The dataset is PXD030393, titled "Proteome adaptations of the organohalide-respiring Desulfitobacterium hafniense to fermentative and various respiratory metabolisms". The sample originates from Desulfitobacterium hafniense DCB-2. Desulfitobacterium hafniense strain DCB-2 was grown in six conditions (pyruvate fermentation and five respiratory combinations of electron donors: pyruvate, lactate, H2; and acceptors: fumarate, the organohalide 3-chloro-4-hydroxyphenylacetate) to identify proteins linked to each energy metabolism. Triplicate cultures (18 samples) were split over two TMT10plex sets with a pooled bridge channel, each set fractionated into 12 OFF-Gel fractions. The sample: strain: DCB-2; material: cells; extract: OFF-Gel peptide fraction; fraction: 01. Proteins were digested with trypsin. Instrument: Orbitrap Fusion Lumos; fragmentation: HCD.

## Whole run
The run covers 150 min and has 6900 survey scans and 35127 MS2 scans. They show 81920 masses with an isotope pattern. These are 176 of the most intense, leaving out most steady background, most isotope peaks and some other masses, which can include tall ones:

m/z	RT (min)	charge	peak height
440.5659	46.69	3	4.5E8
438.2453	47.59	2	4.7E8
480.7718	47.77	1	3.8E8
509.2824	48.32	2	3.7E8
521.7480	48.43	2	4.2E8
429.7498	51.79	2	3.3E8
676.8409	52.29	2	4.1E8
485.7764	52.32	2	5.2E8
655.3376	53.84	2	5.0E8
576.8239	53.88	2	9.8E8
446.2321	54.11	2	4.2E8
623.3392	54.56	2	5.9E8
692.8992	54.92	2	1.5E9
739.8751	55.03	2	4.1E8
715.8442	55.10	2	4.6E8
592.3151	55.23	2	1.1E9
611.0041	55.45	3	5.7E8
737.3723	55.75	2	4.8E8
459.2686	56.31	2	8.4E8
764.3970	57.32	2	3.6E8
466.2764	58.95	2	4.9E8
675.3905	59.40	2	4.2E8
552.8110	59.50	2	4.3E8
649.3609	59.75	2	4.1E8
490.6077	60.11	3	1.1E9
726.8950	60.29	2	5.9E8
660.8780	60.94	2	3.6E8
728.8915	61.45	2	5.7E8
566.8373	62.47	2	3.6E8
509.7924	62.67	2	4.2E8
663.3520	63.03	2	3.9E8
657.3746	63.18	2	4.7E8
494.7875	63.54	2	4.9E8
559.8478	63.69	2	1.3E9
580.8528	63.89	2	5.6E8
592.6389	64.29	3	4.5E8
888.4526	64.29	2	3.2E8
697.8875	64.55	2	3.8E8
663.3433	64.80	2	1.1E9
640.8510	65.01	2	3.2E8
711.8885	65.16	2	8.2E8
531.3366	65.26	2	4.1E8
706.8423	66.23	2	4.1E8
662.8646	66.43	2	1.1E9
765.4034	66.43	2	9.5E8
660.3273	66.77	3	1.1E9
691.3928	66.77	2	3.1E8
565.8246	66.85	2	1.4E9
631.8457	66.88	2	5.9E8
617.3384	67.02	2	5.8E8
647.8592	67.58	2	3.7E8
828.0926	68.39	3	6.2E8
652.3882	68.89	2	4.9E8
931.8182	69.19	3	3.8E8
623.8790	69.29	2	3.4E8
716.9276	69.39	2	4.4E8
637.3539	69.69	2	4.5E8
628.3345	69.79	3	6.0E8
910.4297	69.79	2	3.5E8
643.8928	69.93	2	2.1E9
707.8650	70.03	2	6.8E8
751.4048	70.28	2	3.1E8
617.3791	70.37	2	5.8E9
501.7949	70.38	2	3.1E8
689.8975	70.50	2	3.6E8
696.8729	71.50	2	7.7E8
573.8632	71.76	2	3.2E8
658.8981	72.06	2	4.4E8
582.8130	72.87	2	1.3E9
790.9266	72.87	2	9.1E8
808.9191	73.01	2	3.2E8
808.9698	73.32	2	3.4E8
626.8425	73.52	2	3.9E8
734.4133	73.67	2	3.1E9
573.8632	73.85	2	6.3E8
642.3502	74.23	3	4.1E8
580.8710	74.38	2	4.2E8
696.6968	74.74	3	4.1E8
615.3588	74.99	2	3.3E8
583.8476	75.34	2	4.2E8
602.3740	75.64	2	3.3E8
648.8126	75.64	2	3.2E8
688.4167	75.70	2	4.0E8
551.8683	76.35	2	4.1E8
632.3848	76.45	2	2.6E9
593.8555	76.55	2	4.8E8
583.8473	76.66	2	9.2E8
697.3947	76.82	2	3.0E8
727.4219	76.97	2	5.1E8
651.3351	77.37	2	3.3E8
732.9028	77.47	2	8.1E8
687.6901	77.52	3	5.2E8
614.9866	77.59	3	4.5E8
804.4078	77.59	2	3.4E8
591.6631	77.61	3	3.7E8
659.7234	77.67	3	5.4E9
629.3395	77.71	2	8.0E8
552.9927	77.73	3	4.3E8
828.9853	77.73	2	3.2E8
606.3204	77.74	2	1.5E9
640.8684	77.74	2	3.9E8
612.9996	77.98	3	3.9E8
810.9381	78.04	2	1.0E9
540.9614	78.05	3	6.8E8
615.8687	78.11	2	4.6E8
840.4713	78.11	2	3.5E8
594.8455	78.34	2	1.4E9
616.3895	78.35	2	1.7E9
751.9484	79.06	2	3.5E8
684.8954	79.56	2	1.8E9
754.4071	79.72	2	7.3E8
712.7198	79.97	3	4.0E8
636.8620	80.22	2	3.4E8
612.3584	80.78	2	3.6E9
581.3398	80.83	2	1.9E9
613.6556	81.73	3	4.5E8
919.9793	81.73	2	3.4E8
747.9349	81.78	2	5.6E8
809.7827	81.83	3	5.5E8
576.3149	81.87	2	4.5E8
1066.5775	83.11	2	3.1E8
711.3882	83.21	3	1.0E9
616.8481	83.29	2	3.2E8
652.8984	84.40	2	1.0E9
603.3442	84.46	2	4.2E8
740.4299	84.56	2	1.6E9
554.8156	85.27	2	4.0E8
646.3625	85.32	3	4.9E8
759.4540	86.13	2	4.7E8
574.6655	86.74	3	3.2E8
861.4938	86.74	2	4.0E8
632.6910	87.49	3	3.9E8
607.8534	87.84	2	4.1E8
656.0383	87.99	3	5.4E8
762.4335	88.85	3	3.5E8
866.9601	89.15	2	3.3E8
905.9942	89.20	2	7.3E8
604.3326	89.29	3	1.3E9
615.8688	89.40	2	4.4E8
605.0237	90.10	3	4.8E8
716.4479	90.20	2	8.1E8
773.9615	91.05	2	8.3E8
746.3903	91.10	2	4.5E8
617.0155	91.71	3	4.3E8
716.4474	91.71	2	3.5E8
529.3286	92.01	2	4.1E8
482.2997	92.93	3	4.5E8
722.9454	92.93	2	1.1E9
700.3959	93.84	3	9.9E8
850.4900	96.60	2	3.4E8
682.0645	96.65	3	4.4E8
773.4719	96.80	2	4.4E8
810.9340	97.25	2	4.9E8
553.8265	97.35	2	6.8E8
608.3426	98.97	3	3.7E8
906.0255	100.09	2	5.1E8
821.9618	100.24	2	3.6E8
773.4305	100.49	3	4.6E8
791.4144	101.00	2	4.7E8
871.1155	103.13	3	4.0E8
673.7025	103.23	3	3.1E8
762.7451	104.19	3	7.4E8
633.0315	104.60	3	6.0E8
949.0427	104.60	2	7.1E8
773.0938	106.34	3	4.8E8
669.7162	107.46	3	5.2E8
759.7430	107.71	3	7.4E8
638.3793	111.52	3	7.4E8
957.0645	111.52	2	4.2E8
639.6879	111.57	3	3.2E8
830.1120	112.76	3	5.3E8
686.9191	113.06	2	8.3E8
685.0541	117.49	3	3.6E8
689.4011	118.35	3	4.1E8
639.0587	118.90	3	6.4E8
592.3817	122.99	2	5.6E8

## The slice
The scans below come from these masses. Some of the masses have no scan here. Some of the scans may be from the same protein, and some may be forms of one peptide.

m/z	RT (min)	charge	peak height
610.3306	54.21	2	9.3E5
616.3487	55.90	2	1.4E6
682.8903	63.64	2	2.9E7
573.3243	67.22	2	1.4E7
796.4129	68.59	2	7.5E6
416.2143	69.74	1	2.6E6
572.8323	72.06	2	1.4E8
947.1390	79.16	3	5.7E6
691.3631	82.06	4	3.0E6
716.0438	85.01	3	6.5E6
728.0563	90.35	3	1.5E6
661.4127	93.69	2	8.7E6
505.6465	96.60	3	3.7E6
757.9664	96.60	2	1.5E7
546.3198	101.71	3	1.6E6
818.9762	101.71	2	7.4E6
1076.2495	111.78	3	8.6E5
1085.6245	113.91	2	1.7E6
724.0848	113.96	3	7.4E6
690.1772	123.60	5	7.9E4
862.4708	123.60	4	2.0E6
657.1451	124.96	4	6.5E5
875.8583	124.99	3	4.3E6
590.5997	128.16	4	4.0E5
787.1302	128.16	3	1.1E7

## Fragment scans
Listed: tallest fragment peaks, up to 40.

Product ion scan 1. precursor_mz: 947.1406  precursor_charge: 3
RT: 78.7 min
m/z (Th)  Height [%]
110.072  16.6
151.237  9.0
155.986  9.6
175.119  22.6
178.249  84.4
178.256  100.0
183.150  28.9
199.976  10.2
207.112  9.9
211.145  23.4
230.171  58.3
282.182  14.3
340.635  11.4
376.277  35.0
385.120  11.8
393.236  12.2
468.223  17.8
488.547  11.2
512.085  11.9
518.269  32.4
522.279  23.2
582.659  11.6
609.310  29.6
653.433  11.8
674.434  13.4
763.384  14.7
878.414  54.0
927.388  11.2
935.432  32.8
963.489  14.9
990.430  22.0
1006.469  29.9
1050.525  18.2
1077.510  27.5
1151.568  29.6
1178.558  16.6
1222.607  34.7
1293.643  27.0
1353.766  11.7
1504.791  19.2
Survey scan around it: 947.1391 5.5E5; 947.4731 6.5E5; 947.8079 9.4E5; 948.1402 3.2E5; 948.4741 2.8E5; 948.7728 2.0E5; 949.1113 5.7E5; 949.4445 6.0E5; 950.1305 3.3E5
Peak identities: y(1) (175.119); y(5) (518.269); y(10) (963.489); y(11) (1050.525); y(12) (1151.568); y(13) (1222.607); y(14) (1293.643); b(1) (393.236); b(2) (522.279); b(3) (609.310); b(5) (763.384); b(6) (878.414); b(7) (935.432); b(8) (1006.469); b(9) (1077.510); b(10) (1178.558); internal PI-28 (183.150); internal PI (211.145); internal PIA (282.182); intact tag (230.171)
Match: [TMT6plex]-YESPGN[Deamidated]GAATASPIAATSSSSALGANTR, low, 50%; alternatively [TMT6plex]-YESPGN[Deamidated]GAATASPIAATSSSSAIGANTR, low, 50%
Protein: Stage 0 sporulation protein A homolog (Dhaf_3481, B8FQ38)

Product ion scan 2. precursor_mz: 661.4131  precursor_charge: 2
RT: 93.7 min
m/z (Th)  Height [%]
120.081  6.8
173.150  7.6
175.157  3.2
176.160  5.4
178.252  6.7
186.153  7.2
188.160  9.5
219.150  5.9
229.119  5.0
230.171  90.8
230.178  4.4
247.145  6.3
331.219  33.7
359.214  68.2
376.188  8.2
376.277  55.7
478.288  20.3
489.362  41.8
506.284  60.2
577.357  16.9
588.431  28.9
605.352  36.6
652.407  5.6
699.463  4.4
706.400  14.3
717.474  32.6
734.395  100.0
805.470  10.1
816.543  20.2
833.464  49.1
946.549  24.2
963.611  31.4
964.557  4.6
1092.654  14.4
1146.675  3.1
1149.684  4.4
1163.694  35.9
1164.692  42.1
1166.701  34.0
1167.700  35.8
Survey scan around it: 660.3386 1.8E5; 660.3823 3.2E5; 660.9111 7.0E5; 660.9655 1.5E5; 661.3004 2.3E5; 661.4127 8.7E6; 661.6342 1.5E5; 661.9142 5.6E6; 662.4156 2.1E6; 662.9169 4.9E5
Peak identities: y(1) (376.277); y(2) (489.362); y(3) (588.431); y(4) (717.474); y(5) (816.543); y(6) (963.611); b(1) (359.214); b(2) (506.284); b(3) (605.352); b(4) (734.395); b(5) (833.464); b(6) (946.549); y(4)-18 (699.463); a(1) (331.219); a(2) (478.288); a(3) (577.357); a(4) (706.400); a(5) (805.470); p-18^2+ (652.407); internal FV-28 (219.150); internal VE (229.119); internal FV (247.145); internal FVE (376.188); imm F (120.081); intact tag (230.171)
Match: [TMT6plex]-EFVEVLK[TMT6plex], high, 99%
Protein: Stage 0 sporulation protein A homolog (Dhaf_3481, B8FQ38)

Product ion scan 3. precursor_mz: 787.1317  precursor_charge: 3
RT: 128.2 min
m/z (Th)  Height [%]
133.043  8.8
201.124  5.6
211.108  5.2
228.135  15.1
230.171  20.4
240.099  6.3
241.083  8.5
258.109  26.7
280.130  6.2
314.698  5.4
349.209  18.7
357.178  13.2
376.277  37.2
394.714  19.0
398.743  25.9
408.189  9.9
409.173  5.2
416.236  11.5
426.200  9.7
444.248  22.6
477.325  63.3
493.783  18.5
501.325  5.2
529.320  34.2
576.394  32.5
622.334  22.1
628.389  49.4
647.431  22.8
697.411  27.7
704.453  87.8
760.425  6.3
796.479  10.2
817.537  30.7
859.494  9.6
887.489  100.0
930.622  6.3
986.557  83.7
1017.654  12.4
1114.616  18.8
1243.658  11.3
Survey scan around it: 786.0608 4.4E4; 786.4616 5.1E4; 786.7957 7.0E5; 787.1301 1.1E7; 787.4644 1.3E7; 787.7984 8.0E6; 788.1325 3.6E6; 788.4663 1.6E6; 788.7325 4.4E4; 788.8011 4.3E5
Peak identities: y(1) (376.277); y(2) (477.325); y(3) (576.394); y(4) (647.431); y(5) (704.453); y(6) (817.537); y(7) (930.622); y(8) (1017.654); b(2) (416.236); b(3) (529.320); b(4) (628.389); b(6) (887.489); b(7) (986.557); b(8) (1114.616); b(9) (1243.658); a(3) (501.325); a(6) (859.494); internal SL (201.124); internal VQ (228.135); internal QE-18 (240.099); internal QE (258.109); internal VQE (357.178); imm C(cam) (133.043); intact tag (230.171)
Match: [TMT6plex]-DAIVC[Carbamidomethyl]VVQEVSLLGAVTK[TMT6plex], high, 99%
Protein: Stage 0 sporulation protein A homolog (Dhaf_3481, B8FQ38)

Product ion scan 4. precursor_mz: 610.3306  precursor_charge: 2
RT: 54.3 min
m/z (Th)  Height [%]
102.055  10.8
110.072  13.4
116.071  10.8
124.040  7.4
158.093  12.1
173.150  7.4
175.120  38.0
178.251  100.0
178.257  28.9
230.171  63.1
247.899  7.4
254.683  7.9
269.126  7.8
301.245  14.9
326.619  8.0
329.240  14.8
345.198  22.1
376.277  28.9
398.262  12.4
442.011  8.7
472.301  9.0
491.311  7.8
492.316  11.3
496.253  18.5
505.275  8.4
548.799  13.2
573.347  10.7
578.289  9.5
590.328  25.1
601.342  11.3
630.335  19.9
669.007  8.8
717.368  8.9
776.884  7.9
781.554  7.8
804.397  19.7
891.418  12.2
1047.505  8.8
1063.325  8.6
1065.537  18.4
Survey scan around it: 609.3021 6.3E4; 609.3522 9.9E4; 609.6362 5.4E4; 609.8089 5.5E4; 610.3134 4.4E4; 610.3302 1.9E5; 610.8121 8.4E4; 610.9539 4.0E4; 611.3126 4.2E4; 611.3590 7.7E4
Peak identities: y(1) (175.120); y(5) (590.328); y(8) (891.418); b(1) (329.240); b(4) (630.335); b(5) (717.368); b(6) (804.397); y(1)-17 (158.093); a(1) (301.245); imm E (102.055); intact tag (230.171)
Match: [TMT6plex]-VGEDSSLQR, high, 98%
Protein: Cd(2+)-exporting ATPase (Dhaf_0093, B8FY57)

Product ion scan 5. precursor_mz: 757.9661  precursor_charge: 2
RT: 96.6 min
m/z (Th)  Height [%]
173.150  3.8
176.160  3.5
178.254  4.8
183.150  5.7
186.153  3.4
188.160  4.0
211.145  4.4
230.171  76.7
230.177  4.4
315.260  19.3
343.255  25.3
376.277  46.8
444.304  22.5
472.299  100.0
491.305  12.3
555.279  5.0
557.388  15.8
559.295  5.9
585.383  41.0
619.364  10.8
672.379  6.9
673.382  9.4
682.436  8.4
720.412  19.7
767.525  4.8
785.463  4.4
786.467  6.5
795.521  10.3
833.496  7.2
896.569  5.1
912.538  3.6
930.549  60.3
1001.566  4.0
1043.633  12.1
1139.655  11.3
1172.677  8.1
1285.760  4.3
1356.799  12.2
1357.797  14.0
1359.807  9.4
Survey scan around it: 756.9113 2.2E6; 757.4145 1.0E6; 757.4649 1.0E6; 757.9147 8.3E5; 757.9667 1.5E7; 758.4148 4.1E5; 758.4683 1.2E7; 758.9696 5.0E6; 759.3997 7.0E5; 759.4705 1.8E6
Peak identities: y(1) (376.277); y(2) (491.305); y(3) (619.364); y(4) (720.412); y(5) (833.496); y(6) (930.549); y(7) (1043.633); y(8) (1172.677); b(1) (343.255); b(2) (472.299); b(3) (585.383); b(4) (682.436); b(5) (795.521); b(6) (896.569); b(8) (1139.655); y(6)-18 (912.538); a(1) (315.260); a(2) (444.304); a(3) (557.388); a(5) (767.525); internal LP-28 (183.150); internal LP (211.145); internal PLTQD (555.279); intact tag (230.171)
Match: [TMT6plex]-LELPLTQDK[TMT6plex], high, 99%
Protein: Hydro-lyase, Fe-S type, tartrate/fumarate subfamily, beta subunit (Dhaf_4396, B8FVJ9)

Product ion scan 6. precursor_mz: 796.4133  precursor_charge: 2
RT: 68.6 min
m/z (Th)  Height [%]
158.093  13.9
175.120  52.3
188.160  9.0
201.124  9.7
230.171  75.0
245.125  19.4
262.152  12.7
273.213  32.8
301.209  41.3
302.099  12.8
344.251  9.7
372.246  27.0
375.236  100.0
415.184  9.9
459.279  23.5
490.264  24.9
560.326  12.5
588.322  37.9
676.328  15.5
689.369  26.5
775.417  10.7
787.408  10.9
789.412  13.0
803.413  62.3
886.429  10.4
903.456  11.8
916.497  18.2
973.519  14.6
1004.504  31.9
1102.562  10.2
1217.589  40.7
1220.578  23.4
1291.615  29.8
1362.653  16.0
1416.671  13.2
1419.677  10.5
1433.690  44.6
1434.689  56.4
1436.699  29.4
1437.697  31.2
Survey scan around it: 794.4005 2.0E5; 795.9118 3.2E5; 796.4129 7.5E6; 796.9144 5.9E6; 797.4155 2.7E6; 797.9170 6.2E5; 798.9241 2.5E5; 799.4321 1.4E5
Peak identities: y(1) (175.120); y(2) (262.152); y(3) (375.236); y(4) (490.264); y(6) (676.328); y(7) (789.412); y(8) (903.456); y(9) (1004.504); y(11) (1220.578); y(12) (1291.615); b(1) (301.209); b(2) (372.246); b(3) (459.279); b(4) (588.322); b(5) (689.369); b(6) (803.413); b(7) (916.497); b(8) (973.519); b(9) (1102.562); b(10) (1217.589); y(1)-17 (158.093); y(2)-17 (245.125); y(8)-17 (886.429); a(1) (273.213); a(2) (344.251); a(4) (560.326); a(6) (775.417); p-18^2+ (787.408); internal LS (201.124); internal GED (302.099); internal LGED (415.184); intact tag (230.171)
Match: [TMT6plex]-AASETNLGEDLSR, high, 99%
Protein: Flagellar biosynthesis protein FlhA (flhA, B8FTQ1)

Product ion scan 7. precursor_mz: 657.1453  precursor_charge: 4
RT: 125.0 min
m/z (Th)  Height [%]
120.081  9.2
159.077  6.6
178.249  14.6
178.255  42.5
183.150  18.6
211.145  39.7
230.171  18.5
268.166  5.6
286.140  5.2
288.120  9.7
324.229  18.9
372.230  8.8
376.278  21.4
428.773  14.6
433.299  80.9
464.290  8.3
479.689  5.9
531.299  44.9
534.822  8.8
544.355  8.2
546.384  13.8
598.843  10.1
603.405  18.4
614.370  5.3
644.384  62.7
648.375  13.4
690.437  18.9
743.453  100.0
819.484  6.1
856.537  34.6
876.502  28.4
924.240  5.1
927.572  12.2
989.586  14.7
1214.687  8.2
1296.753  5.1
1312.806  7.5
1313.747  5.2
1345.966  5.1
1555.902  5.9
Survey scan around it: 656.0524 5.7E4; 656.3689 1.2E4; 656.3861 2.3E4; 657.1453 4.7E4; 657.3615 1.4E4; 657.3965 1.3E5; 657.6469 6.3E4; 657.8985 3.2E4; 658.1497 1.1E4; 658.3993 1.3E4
Peak identities: y(1) (376.278); y(2) (433.299); y(3) (546.384); y(4) (603.405); y(5) (690.437); y(6) (819.484); y(7) (876.502); y(8) (989.586); y(11) (1312.806); b(3) (531.299); b(4) (644.384); b(5) (743.453); b(6) (856.537); b(7) (927.572); b(10) (1214.687); b(11) (1313.747); internal TG (159.077); internal PL-28 (183.150); internal PL (211.145); internal GEV (286.140); internal TGE (288.120); internal PLI (324.229); intact tag (230.171)
Match: [TMT6plex]-SVDLVLATGEVPLIIGESGIGK[TMT6plex], high, 99%
Protein: AAA ATPase (Dhaf_2042, B8FRU1)

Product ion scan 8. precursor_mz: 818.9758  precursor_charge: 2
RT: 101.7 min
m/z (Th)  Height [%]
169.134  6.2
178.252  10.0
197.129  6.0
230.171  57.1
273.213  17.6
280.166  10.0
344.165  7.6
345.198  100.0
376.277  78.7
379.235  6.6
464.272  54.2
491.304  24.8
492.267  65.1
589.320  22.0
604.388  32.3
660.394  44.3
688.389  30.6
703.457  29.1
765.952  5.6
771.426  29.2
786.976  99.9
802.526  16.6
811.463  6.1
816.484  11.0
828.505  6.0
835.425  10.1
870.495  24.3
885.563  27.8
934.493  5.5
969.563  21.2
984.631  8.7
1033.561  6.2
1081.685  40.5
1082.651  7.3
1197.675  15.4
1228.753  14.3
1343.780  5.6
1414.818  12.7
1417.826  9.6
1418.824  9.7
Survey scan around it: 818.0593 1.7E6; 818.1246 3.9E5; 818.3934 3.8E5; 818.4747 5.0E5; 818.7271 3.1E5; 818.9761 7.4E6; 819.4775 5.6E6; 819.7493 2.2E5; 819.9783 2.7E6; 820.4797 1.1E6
Peak identities: y(1) (376.277); y(2) (491.304); y(3) (604.388); y(4) (703.457); y(5) (802.526); b(1) (345.198); b(2) (492.267); b(3) (589.320); b(4) (688.389); b(5) (835.425); b(6) (934.493); b(7) (1033.561); y(6)-64 (885.563); y(7)-64 (984.631); y(8)-64 (1081.685); y(9)-64 (1228.753); b(5)-64 (771.426); b(6)-64 (870.495); b(7)-64 (969.563); b(8)-64 (1082.651); b(9)-64 (1197.675); a(2) (464.272); a(4) (660.394); p-64^2+ (786.976); internal PV-28 (169.134); internal PV (197.129); internal PVM[Oxidation] (344.165); intact tag (230.171)
Match: [TMT6plex]-DFPVM[Oxidation]VVIDK[TMT6plex], high, 99%
Protein: Hydro-lyase, Fe-S type, tartrate/fumarate subfamily, beta subunit (Dhaf_4396, B8FVJ9)

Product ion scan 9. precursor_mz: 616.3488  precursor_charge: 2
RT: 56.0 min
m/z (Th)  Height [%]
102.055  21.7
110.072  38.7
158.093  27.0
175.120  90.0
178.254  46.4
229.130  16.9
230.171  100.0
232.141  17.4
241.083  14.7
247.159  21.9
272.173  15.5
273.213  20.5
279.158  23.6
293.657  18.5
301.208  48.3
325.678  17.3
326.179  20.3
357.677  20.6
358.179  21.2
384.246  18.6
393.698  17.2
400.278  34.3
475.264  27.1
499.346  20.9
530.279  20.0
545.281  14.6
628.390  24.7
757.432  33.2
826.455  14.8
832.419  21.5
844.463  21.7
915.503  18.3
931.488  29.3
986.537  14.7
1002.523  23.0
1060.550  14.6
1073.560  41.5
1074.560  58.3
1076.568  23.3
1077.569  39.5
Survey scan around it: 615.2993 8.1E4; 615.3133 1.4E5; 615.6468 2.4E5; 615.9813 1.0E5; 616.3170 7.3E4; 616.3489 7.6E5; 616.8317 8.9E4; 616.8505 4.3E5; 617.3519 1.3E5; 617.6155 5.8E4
Peak identities: y(1) (175.120); y(5) (475.264); y(8) (832.419); y(9) (931.488); b(1) (301.208); b(2) (400.278); b(3) (499.346); b(4) (628.390); b(5) (757.432); b(6) (844.463); b(7) (915.503); b(8) (986.537); y(1)-17 (158.093); y(2)-17 (229.130); b(6)-18 (826.455); a(1) (273.213); imm E (102.055); intact tag (230.171)
Match: [TMT6plex]-AVVEESAAAR, high, 99%
Protein: Flagellar biosynthesis protein FlhA (flhA, B8FTQ1)

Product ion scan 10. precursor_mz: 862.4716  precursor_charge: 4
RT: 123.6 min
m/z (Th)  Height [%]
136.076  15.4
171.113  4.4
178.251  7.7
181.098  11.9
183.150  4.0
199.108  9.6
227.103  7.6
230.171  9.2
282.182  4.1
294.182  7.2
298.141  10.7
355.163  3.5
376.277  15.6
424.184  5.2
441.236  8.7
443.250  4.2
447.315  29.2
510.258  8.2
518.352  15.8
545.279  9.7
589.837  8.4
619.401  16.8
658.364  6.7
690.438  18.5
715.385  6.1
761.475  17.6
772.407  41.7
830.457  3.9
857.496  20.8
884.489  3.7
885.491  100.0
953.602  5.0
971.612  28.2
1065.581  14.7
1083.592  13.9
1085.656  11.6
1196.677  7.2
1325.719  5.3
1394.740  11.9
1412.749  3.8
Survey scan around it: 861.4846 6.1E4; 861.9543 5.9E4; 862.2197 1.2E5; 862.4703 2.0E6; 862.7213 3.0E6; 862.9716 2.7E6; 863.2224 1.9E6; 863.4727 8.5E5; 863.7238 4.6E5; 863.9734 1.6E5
Peak identities: y(1) (376.277); y(2) (447.315); y(3) (518.352); y(4) (619.401); y(5) (690.438); y(6) (761.475); y(8) (971.612); y(9) (1085.656); b(3) (545.279); b(4) (658.364); b(5) (715.385); b(6) (772.407); b(7) (885.491); b(9) (1083.592); b(10) (1196.677); b(11) (1325.719); b(12) (1412.749); y(8)-18 (953.602); b(9)-18 (1065.581); b(12)-18 (1394.740); a(7) (857.496); internal IG (171.113); internal PT-18 (181.098); internal PT (199.108); internal PE (227.103); internal PLA (282.182); internal PEA (298.141); internal GPEA (355.163); internal PTIE (441.236); imm Y (136.076); intact tag (230.171)
Match: [TMT6plex]-EGEIGGLPTIESYVFSGPEAVNPLAATAAK[TMT6plex], high, 99%
Protein: AAA ATPase (Dhaf_2042, B8FRU1)

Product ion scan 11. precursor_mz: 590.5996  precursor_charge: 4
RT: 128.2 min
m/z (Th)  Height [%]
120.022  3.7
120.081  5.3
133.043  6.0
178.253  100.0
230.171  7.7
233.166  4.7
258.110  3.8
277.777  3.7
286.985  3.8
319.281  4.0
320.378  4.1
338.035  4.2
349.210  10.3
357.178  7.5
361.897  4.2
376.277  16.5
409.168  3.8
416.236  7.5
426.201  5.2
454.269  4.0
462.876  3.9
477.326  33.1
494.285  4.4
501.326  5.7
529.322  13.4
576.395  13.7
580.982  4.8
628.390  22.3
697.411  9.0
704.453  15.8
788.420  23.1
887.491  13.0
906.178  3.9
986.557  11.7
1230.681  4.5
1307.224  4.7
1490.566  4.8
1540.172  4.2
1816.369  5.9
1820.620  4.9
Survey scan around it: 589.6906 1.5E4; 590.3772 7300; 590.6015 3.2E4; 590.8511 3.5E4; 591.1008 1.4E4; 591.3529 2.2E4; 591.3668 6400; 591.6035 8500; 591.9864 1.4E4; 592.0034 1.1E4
The same neutral mass as scan 3, at another charge and at about the same time. The peaks in common include that scan's b(3), b(4), b(6), b(7), y(1), y(2), y(3) and y(5).
Peak identities: y(1) (376.277); y(2) (477.326); y(3) (576.395); y(5) (704.453); b(2) (416.236); b(3) (529.322); b(4) (628.390); b(5) (788.420); b(6) (887.491); b(7) (986.557); a(3) (501.326); internal QE (258.110); internal VQE (357.178); imm C(cam) (133.043); intact tag (230.171)
Match: [TMT6plex]-DAIVC[Carbamidomethyl]VVQEVSLLGAVTK[TMT6plex], high, 99%
Protein: Stage 0 sporulation protein A homolog (Dhaf_3481, B8FQ38)

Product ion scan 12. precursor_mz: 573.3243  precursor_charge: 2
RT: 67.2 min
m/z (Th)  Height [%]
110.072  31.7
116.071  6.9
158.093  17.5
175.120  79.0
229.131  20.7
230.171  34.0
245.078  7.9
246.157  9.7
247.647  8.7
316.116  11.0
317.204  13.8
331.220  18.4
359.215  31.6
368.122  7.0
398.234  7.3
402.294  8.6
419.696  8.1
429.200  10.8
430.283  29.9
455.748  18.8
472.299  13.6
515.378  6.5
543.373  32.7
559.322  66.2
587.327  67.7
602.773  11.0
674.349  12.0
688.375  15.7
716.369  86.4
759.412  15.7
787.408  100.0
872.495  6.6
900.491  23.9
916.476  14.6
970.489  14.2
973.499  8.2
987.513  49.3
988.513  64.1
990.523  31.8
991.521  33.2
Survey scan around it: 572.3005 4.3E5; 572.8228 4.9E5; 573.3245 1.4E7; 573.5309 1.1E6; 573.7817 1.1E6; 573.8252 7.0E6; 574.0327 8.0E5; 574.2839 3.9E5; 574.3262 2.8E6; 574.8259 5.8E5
Peak identities: y(1) (175.120); y(2) (246.157); y(4) (430.283); y(5) (559.322); y(6) (674.349); b(1) (359.215); b(2) (472.299); b(3) (587.327); b(4) (716.369); b(5) (787.408); b(6) (900.491); y(1)-17 (158.093); y(2)-17 (229.131); a(1) (331.220); a(4) (688.375); a(5) (759.412); a(6) (872.495); internal DE (245.078); internal DEA (316.116); internal IDEA (429.200); intact tag (230.171)
Match: [TMT6plex]-EIDEAIAR, high, 99%
Protein: AAA ATPase (Dhaf_2042, B8FRU1)

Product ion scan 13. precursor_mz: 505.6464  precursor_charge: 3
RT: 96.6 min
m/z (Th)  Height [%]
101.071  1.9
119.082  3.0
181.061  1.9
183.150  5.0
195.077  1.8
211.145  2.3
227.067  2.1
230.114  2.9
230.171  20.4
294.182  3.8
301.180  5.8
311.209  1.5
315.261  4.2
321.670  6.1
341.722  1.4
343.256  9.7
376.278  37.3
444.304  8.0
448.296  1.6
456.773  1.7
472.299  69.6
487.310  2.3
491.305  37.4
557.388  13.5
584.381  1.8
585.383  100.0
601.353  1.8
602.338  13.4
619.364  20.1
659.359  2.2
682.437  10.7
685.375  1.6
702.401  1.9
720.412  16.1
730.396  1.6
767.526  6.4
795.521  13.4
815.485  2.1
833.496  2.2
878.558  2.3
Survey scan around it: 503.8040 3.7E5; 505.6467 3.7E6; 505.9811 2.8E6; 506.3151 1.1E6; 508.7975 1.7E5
The same neutral mass as scan 5, in a different charge state and at about the same time. The peaks in common include scan 5's b(3), b(4), b(5), y(1), y(2), y(3), y(4) and y(5).
Peak identities: y(1) (376.278); y(2) (491.305); y(3) (619.364); y(4) (720.412); y(5) (833.496); b(1) (343.256); b(2) (472.299); b(3) (585.383); b(4) (682.437); b(5) (795.521); y(3)-18 (601.353); y(3)-17 (602.338); y(3)-18^2+ (301.180); y(4)-18 (702.401); y(5)-18 (815.485); y(6)-18^2+ (456.773); b(6)-18 (878.558); a(1) (315.261); a(2) (444.304); a(3) (557.388); a(5) (767.526); internal LP-28 (183.150); internal LP (211.145); internal TQ (230.114); imm Q (101.071); intact tag (230.171)
Match: [TMT6plex]-LELPLTQDK[TMT6plex], high, 99%
Protein: Hydro-lyase, Fe-S type, tartrate/fumarate subfamily, beta subunit (Dhaf_4396, B8FVJ9)

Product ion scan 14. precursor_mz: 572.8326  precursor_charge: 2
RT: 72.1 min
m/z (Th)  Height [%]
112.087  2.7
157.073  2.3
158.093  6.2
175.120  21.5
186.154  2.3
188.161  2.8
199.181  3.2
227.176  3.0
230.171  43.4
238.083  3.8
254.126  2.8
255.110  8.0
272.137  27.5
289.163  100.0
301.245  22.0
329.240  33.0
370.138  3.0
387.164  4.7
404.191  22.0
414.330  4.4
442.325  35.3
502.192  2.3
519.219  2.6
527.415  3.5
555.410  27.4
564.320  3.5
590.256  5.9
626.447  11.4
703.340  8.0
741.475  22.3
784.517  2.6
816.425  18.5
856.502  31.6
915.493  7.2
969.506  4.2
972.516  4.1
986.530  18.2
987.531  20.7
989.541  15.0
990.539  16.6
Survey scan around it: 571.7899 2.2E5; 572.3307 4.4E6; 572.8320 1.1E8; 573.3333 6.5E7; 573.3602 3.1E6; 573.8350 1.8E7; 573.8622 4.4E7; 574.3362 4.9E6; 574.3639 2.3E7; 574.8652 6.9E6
Peak identities: y(1) (175.120); y(2) (289.163); y(3) (404.191); y(4) (519.219); y(5) (590.256); y(6) (703.340); y(7) (816.425); b(1) (329.240); b(2) (442.325); b(3) (555.410); b(4) (626.447); b(5) (741.475); b(6) (856.502); y(1)-17 (158.093); y(2)-17 (272.137); y(3)-17 (387.164); y(4)-17 (502.192); a(1) (301.245); a(2) (414.330); a(3) (527.415); p-17^2+ (564.320); internal LL-28 (199.181); internal LL (227.176); imm R-17 (112.087); intact tag (230.171)
Match: [TMT6plex]-VLLADDNR, high, 99%
Protein: Stage 0 sporulation protein A homolog (Dhaf_3481, B8FQ38)

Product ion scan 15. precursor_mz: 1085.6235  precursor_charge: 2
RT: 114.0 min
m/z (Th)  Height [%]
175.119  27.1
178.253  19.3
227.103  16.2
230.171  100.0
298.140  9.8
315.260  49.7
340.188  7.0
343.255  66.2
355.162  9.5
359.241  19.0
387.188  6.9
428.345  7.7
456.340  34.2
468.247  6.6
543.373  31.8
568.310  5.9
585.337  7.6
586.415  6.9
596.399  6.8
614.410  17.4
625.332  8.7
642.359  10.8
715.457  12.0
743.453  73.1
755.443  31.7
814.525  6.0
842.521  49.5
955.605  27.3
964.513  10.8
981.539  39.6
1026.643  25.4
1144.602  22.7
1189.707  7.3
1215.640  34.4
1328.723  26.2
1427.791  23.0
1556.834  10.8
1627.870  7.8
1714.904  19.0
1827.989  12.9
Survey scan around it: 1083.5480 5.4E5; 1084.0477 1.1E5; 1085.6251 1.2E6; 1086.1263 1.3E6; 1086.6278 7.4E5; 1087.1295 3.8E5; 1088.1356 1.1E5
Peak identities: y(1) (175.119); y(3) (359.241); y(5) (585.337); y(6) (642.359); y(7) (755.443); y(9) (981.539); y(10) (1144.602); y(11) (1215.640); y(12) (1328.723); y(13) (1427.791); y(14) (1556.834); y(15) (1627.870); y(16) (1714.904); y(17) (1827.989); b(1) (343.255); b(2) (456.340); b(3) (543.373); b(4) (614.410); b(5) (743.453); b(6) (842.521); b(7) (955.605); b(8) (1026.643); b(9) (1189.707); y(5)-17 (568.310); y(6)-17 (625.332); y(9)-17 (964.513); b(4)-18 (596.399); a(1) (315.260); a(2) (428.345); a(4) (586.415); a(5) (715.457); a(6) (814.525); internal PE (227.103); internal PEA (298.140); internal PEL (340.188); internal GPEA (355.162); internal SAEV (387.188); intact tag (230.171)
Match: [TMT6plex]-IISAEVIAYPELGPEAIR, high, 99%
Protein: Hydro-lyase, Fe-S type, tartrate/fumarate subfamily, beta subunit (Dhaf_4396, B8FVJ9)

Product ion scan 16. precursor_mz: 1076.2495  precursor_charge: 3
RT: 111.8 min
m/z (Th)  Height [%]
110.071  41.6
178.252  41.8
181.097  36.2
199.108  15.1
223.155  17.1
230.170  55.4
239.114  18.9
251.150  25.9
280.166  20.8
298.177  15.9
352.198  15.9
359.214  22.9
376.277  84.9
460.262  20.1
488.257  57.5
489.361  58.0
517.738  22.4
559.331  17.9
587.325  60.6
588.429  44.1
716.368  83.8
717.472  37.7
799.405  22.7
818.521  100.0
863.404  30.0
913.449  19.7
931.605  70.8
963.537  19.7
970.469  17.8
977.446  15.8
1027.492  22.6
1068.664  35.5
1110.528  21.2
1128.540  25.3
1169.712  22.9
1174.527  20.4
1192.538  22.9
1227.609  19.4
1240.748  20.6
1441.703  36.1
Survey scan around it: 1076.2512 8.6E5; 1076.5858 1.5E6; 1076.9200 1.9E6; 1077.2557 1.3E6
Peak identities: y(1) (376.277); y(2) (489.361); y(3) (588.429); y(4) (717.472); y(5) (818.521); y(6) (931.605); y(7) (1068.664); y(8) (1169.712); y(9) (1240.748); b(1) (359.214); b(2) (488.257); b(3) (587.325); b(4) (716.368); b(5) (863.404); b(6) (977.446); b(9) (1192.538); b(5)-64 (799.405); b(6)-64 (913.449); b(7)-64 (970.469); b(8)-64 (1027.492); b(9)-64 (1128.540); b(9)-18 (1174.527); b(10)-64 (1227.609); b(12)-64 (1441.703); a(2) (460.262); a(3) (559.331); internal PT-18 (181.097); internal PT (199.108); internal HL-28 (223.155); internal TH (239.114); internal HL (251.150); internal PTV-18 (280.166); internal PTV (298.177); internal THL (352.198); imm H (110.071); intact tag (230.170)
Match: [TMT6plex]-EEVEM[Oxidation]NGGTVVDAPTVLATHLTEVIK[TMT6plex], high, 99%
Protein: Flagellar biosynthesis protein FlhA (flhA, B8FTQ1)

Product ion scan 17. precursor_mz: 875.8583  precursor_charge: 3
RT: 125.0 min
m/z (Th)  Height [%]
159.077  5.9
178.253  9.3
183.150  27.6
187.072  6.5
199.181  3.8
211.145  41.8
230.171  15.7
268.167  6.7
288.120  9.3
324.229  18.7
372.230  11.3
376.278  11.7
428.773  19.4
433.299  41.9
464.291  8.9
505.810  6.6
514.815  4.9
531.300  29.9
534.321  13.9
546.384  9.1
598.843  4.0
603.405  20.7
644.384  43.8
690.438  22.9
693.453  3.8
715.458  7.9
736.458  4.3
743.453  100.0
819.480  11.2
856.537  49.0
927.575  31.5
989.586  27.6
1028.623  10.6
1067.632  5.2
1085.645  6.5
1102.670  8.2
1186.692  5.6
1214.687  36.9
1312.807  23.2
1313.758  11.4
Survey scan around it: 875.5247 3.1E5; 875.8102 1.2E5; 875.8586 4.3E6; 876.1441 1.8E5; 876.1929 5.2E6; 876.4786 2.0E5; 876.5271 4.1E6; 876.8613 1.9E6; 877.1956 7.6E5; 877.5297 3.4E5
The same neutral mass as scan 7, at another charge and at about the same time. The peaks in common include that scan's y(1), y(2), y(3), y(4), y(5), y(6), y(8) and y(11).
Peak identities: y(1) (376.278); y(2) (433.299); y(3) (546.384); y(4) (603.405); y(5) (690.438); y(6) (819.480); y(8) (989.586); y(9) (1102.670); y(11) (1312.807); b(3) (531.300); b(4) (644.384); b(5) (743.453); b(6) (856.537); b(7) (927.575); b(8) (1028.623); b(9) (1085.645); b(10) (1214.687); b(11) (1313.758); b(9)-18 (1067.632); a(5) (715.458); a(10) (1186.692); internal TG (159.077); internal PL-28 (183.150); internal GE (187.072); internal PL (211.145); internal TGE (288.120); internal PLI (324.229); intact tag (230.171)
Match: [TMT6plex]-SVDLVLATGEVPLIIGESGIGK[TMT6plex], high, 99%
Protein: AAA ATPase (Dhaf_2042, B8FRU1)

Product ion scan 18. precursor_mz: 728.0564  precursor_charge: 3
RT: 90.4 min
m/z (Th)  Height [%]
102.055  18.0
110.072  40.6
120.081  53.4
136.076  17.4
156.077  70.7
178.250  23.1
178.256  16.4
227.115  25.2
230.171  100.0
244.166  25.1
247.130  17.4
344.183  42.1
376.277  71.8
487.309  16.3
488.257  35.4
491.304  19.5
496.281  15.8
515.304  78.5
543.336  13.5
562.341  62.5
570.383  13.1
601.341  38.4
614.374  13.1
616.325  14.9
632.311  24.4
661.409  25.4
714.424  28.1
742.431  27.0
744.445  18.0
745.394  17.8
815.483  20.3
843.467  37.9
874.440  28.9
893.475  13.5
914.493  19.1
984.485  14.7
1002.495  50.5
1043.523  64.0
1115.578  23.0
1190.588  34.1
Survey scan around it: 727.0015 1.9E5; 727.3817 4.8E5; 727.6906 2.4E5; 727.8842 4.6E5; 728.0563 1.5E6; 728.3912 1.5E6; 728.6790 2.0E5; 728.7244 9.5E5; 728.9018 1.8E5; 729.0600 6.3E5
Peak identities: y(1) (376.277); y(2) (491.304); y(3) (562.341); y(4) (661.409); b(2) (515.304); b(7) (1043.523); b(8) (1190.588); y(5)-64 (744.445); y(6)-64 (815.483); a(2) (487.309); imm E (102.055); imm F (120.081); intact tag (230.171)
Match: [TMT6plex]-GK[Succinyl]PTNSEFIAM[Oxidation]VADK[TMT6plex], fairly high, 90%
Protein: Stage 0 sporulation protein A homolog (Dhaf_3481, B8FQ38)

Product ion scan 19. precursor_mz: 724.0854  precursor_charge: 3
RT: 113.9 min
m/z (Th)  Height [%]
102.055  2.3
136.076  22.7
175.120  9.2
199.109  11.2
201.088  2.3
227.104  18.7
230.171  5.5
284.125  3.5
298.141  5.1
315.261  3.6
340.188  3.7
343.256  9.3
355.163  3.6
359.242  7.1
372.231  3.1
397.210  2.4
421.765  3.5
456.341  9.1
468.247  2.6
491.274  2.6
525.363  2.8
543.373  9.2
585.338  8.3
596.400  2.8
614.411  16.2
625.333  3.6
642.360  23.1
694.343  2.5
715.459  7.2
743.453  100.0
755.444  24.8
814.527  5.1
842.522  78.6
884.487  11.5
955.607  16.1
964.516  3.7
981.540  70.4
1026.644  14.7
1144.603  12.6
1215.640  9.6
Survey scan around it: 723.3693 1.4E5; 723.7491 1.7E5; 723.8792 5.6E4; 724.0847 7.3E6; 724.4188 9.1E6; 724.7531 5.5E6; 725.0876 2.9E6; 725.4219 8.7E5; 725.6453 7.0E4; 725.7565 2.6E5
Same neutral mass as scan 15, in a different charge state and at about the same time. Shared peaks include scan 15's y(1), y(3), y(5), y(6), y(7), y(9), y(10) and y(11).
Peak identities: y(1) (175.120); y(3) (359.242); y(5) (585.338); y(6) (642.360); y(7) (755.444); y(8) (884.487); y(9) (981.540); y(9)^2+ (491.274); y(10) (1144.603); y(11) (1215.640); b(1) (343.256); b(2) (456.341); b(3) (543.373); b(4) (614.411); b(5) (743.453); b(6) (842.522); b(7) (955.607); b(8) (1026.644); y(6)-17 (625.333); y(9)-17 (964.516); b(3)-18 (525.363); b(4)-18 (596.400); a(1) (315.261); a(5) (715.459); a(6) (814.527); internal PE-28 (199.109); internal AE (201.088); internal PE (227.104); internal GPE (284.125); internal PEA (298.141); internal PEL (340.188); internal GPEA (355.163); internal PELG (397.210); imm E (102.055); imm Y (136.076); intact tag (230.171)
Match: [TMT6plex]-IISAEVIAYPELGPEAIR, high, 99%
Protein: Hydro-lyase, Fe-S type, tartrate/fumarate subfamily, beta subunit (Dhaf_4396, B8FVJ9)

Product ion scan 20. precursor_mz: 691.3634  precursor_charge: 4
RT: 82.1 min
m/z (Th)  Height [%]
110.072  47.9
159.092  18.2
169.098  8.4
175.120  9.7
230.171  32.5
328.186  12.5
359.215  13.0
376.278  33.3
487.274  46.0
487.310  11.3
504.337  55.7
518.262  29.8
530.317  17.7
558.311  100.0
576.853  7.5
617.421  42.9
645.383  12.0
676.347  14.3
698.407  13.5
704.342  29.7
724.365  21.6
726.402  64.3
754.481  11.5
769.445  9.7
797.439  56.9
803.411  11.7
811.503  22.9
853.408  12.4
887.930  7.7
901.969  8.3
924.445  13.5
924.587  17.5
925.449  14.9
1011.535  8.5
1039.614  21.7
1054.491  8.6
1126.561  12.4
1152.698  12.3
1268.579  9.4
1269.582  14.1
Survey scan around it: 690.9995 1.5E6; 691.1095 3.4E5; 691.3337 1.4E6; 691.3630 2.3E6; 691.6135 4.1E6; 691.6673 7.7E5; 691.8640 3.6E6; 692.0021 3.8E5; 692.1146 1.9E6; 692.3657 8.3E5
Peak identities: y(1) (376.278); y(2) (504.337); y(3) (617.421); y(4) (754.481); y(5) (811.503); y(6) (924.587); y(7) (1039.614); y(8) (1152.698); y(8)^2+ (576.853); y(9)^2+ (645.383); b(1) (359.215); b(2) (487.274); b(3) (558.311); b(5) (726.402); b(6) (797.439); b(8) (1011.535); b(9) (1126.561); y(2)-17 (487.310); y(14)-17^2+ (925.449); b(14)-18^2+ (853.408); a(3) (530.317); a(5) (698.407); a(6) (769.445); internal AP (169.098); imm H (110.072); intact tag (230.171)
Match: [TMT6plex]-EQAPAAVDDAM[Oxidation]EHLDLGHLQK[TMT6plex], high, 99%
Protein: Flagellar biosynthesis protein FlhA (flhA, B8FTQ1)

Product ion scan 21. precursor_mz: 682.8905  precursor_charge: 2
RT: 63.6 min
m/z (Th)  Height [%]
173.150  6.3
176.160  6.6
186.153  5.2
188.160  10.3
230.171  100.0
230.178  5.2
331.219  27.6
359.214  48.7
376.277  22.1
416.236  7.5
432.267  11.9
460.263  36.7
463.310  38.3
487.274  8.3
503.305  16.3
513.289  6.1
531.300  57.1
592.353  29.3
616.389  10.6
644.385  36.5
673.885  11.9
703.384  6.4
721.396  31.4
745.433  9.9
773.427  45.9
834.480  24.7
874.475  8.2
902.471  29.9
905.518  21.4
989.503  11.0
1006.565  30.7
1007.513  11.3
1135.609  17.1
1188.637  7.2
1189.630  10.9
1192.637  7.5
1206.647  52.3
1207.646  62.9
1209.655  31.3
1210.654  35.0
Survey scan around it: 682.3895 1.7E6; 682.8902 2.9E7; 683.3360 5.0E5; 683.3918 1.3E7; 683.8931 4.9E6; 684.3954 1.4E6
Peak identities: y(1) (376.277); y(2) (463.310); y(3) (592.353); y(4) (721.396); y(5) (834.480); y(6) (905.518); y(7) (1006.565); b(1) (359.214); b(2) (460.263); b(3) (531.300); b(4) (644.385); b(5) (773.427); b(6) (902.471); b(7) (989.503); y(4)-18 (703.384); b(3)-18 (513.289); a(1) (331.219); a(2) (432.267); a(3) (503.305); a(4) (616.389); a(5) (745.433); a(6) (874.475); p-18^2+ (673.885); intact tag (230.171)
Match: [TMT6plex]-ETALEESK[TMT6plex], high, 99%
Protein: Flagellar biosynthesis protein FlhA (flhA, B8FTQ1)

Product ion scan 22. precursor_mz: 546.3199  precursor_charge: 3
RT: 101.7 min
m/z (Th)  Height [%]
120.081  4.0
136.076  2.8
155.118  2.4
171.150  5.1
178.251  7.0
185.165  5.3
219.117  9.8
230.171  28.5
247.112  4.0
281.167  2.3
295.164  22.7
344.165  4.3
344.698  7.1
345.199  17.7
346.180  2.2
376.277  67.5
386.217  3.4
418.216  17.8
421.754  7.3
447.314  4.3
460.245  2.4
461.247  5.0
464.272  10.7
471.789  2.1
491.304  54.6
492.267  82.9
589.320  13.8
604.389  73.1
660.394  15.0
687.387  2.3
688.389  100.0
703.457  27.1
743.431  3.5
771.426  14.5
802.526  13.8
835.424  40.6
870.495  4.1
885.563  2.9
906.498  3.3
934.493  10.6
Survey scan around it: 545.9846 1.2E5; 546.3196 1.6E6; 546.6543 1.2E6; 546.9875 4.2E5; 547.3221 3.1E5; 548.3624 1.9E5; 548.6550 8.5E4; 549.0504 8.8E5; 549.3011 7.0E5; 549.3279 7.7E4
The same neutral mass as scan 8, in a different charge state and at about the same time. The peaks in common include that scan's b(4), b(5), b(6), y(1), y(2), y(3), y(4) and y(5).
Peak identities: y(1) (376.277); y(2) (491.304); y(3) (604.389); y(4) (703.457); y(5) (802.526); b(1) (345.199); b(2) (492.267); b(3) (589.320); b(4) (688.389); b(5) (835.424); b(6) (934.493); y(6)-64 (885.563); b(5)-64 (771.426); b(6)-64 (870.495); a(2) (464.272); a(4) (660.394); a(6) (906.498); internal VM[Oxidation]-28 (219.117); internal VM[Oxidation] (247.112); internal PVM[Oxidation] (344.165); internal VM[Oxidation]V (346.180); imm F (120.081); intact tag (230.171)
Match: [TMT6plex]-DFPVM[Oxidation]VVIDK[TMT6plex], high, 99%
Protein: Hydro-lyase, Fe-S type, tartrate/fumarate subfamily, beta subunit (Dhaf_4396, B8FVJ9)

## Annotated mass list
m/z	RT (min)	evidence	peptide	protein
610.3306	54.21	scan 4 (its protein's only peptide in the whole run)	[TMT6plex]-VGEDSSLQR	Cd(2+)-exporting ATPase (B8FY57) (rests on one peptide)
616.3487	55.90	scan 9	[TMT6plex]-AVVEESAAAR	flhA
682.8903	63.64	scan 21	[TMT6plex]-ETALEESK[TMT6plex]	flhA
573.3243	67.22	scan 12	[TMT6plex]-EIDEAIAR	AAA ATPase (B8FRU1)
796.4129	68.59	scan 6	[TMT6plex]-AASETNLGEDLSR	flhA
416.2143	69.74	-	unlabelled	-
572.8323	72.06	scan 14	[TMT6plex]-VLLADDNR	Stage 0 sporulation protein A homolog (B8FQ38)
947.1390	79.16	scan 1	[TMT6plex]-YESPGN[Deamidated]GAATASPIAATSSSSALGANTR (I or L uncertain)	Stage 0 sporulation protein A homolog (B8FQ38)
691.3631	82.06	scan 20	[TMT6plex]-EQAPAAVDDAM[Oxidation]EHLDLGHLQK[TMT6plex]	flhA
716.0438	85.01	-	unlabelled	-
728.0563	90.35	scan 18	[TMT6plex]-GK[Succinyl]PTNSEFIAM[Oxidation]VADK[TMT6plex]	Stage 0 sporulation protein A homolog (B8FQ38)
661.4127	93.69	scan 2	[TMT6plex]-EFVEVLK[TMT6plex]	Stage 0 sporulation protein A homolog (B8FQ38)
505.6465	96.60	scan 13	[TMT6plex]-LELPLTQDK[TMT6plex]	Hydro-lyase, Fe-S type, tartrate/fumarate subfamily, beta subunit (B8FVJ9)
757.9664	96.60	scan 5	[TMT6plex]-LELPLTQDK[TMT6plex]	Hydro-lyase, Fe-S type, tartrate/fumarate subfamily, beta subunit (B8FVJ9)
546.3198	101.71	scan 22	[TMT6plex]-DFPVM[Oxidation]VVIDK[TMT6plex]	Hydro-lyase, Fe-S type, tartrate/fumarate subfamily, beta subunit (B8FVJ9)
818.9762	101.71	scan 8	[TMT6plex]-DFPVM[Oxidation]VVIDK[TMT6plex]	Hydro-lyase, Fe-S type, tartrate/fumarate subfamily, beta subunit (B8FVJ9)
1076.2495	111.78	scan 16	[TMT6plex]-EEVEM[Oxidation]NGGTVVDAPTVLATHLTEVIK[TMT6plex]	flhA
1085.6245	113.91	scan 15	[TMT6plex]-IISAEVIAYPELGPEAIR	Hydro-lyase, Fe-S type, tartrate/fumarate subfamily, beta subunit (B8FVJ9)
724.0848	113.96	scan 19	[TMT6plex]-IISAEVIAYPELGPEAIR	Hydro-lyase, Fe-S type, tartrate/fumarate subfamily, beta subunit (B8FVJ9)
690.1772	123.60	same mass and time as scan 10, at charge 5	[TMT6plex]-EGEIGGLPTIESYVFSGPEAVNPLAATAAK[TMT6plex]	AAA ATPase (B8FRU1)
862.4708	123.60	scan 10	[TMT6plex]-EGEIGGLPTIESYVFSGPEAVNPLAATAAK[TMT6plex]	AAA ATPase (B8FRU1)
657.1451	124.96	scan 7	[TMT6plex]-SVDLVLATGEVPLIIGESGIGK[TMT6plex]	AAA ATPase (B8FRU1)
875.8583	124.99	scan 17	[TMT6plex]-SVDLVLATGEVPLIIGESGIGK[TMT6plex]	AAA ATPase (B8FRU1)
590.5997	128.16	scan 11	[TMT6plex]-DAIVC[Carbamidomethyl]VVQEVSLLGAVTK[TMT6plex]	Stage 0 sporulation protein A homolog (B8FQ38)
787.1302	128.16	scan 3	[TMT6plex]-DAIVC[Carbamidomethyl]VVQEVSLLGAVTK[TMT6plex]	Stage 0 sporulation protein A homolog (B8FQ38)

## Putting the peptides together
- Scans 1, 2, 3, 11, 14 and 18: 5 peptides of Stage 0 sporulation protein A homolog (Dhaf_3481, B8FQ38). These scans cover residues 7-21, 130-157, 184-201 and 251-265 of its 272 residues.
- Scans 5, 8, 13, 15, 19 and 22: 3 peptides of Hydro-lyase, Fe-S type, tartrate/fumarate subfamily, beta subunit (Dhaf_4396, B8FVJ9). These scans cover residues 7-15, 137-154 and 160-169 of its 185 residues.
- Scans 6, 9, 16, 20 and 21: 5 peptides of Flagellar biosynthesis protein FlhA (flhA, B8FTQ1). These scans cover residues 259-271, 321-338, 461-486 and 507-527 of its 688 residues.
- Scans 7, 10, 12 and 17: 3 peptides of AAA ATPase (Dhaf_2042, B8FRU1). These scans cover residues 9-30, 55-84 and 109-116 of its 396 residues.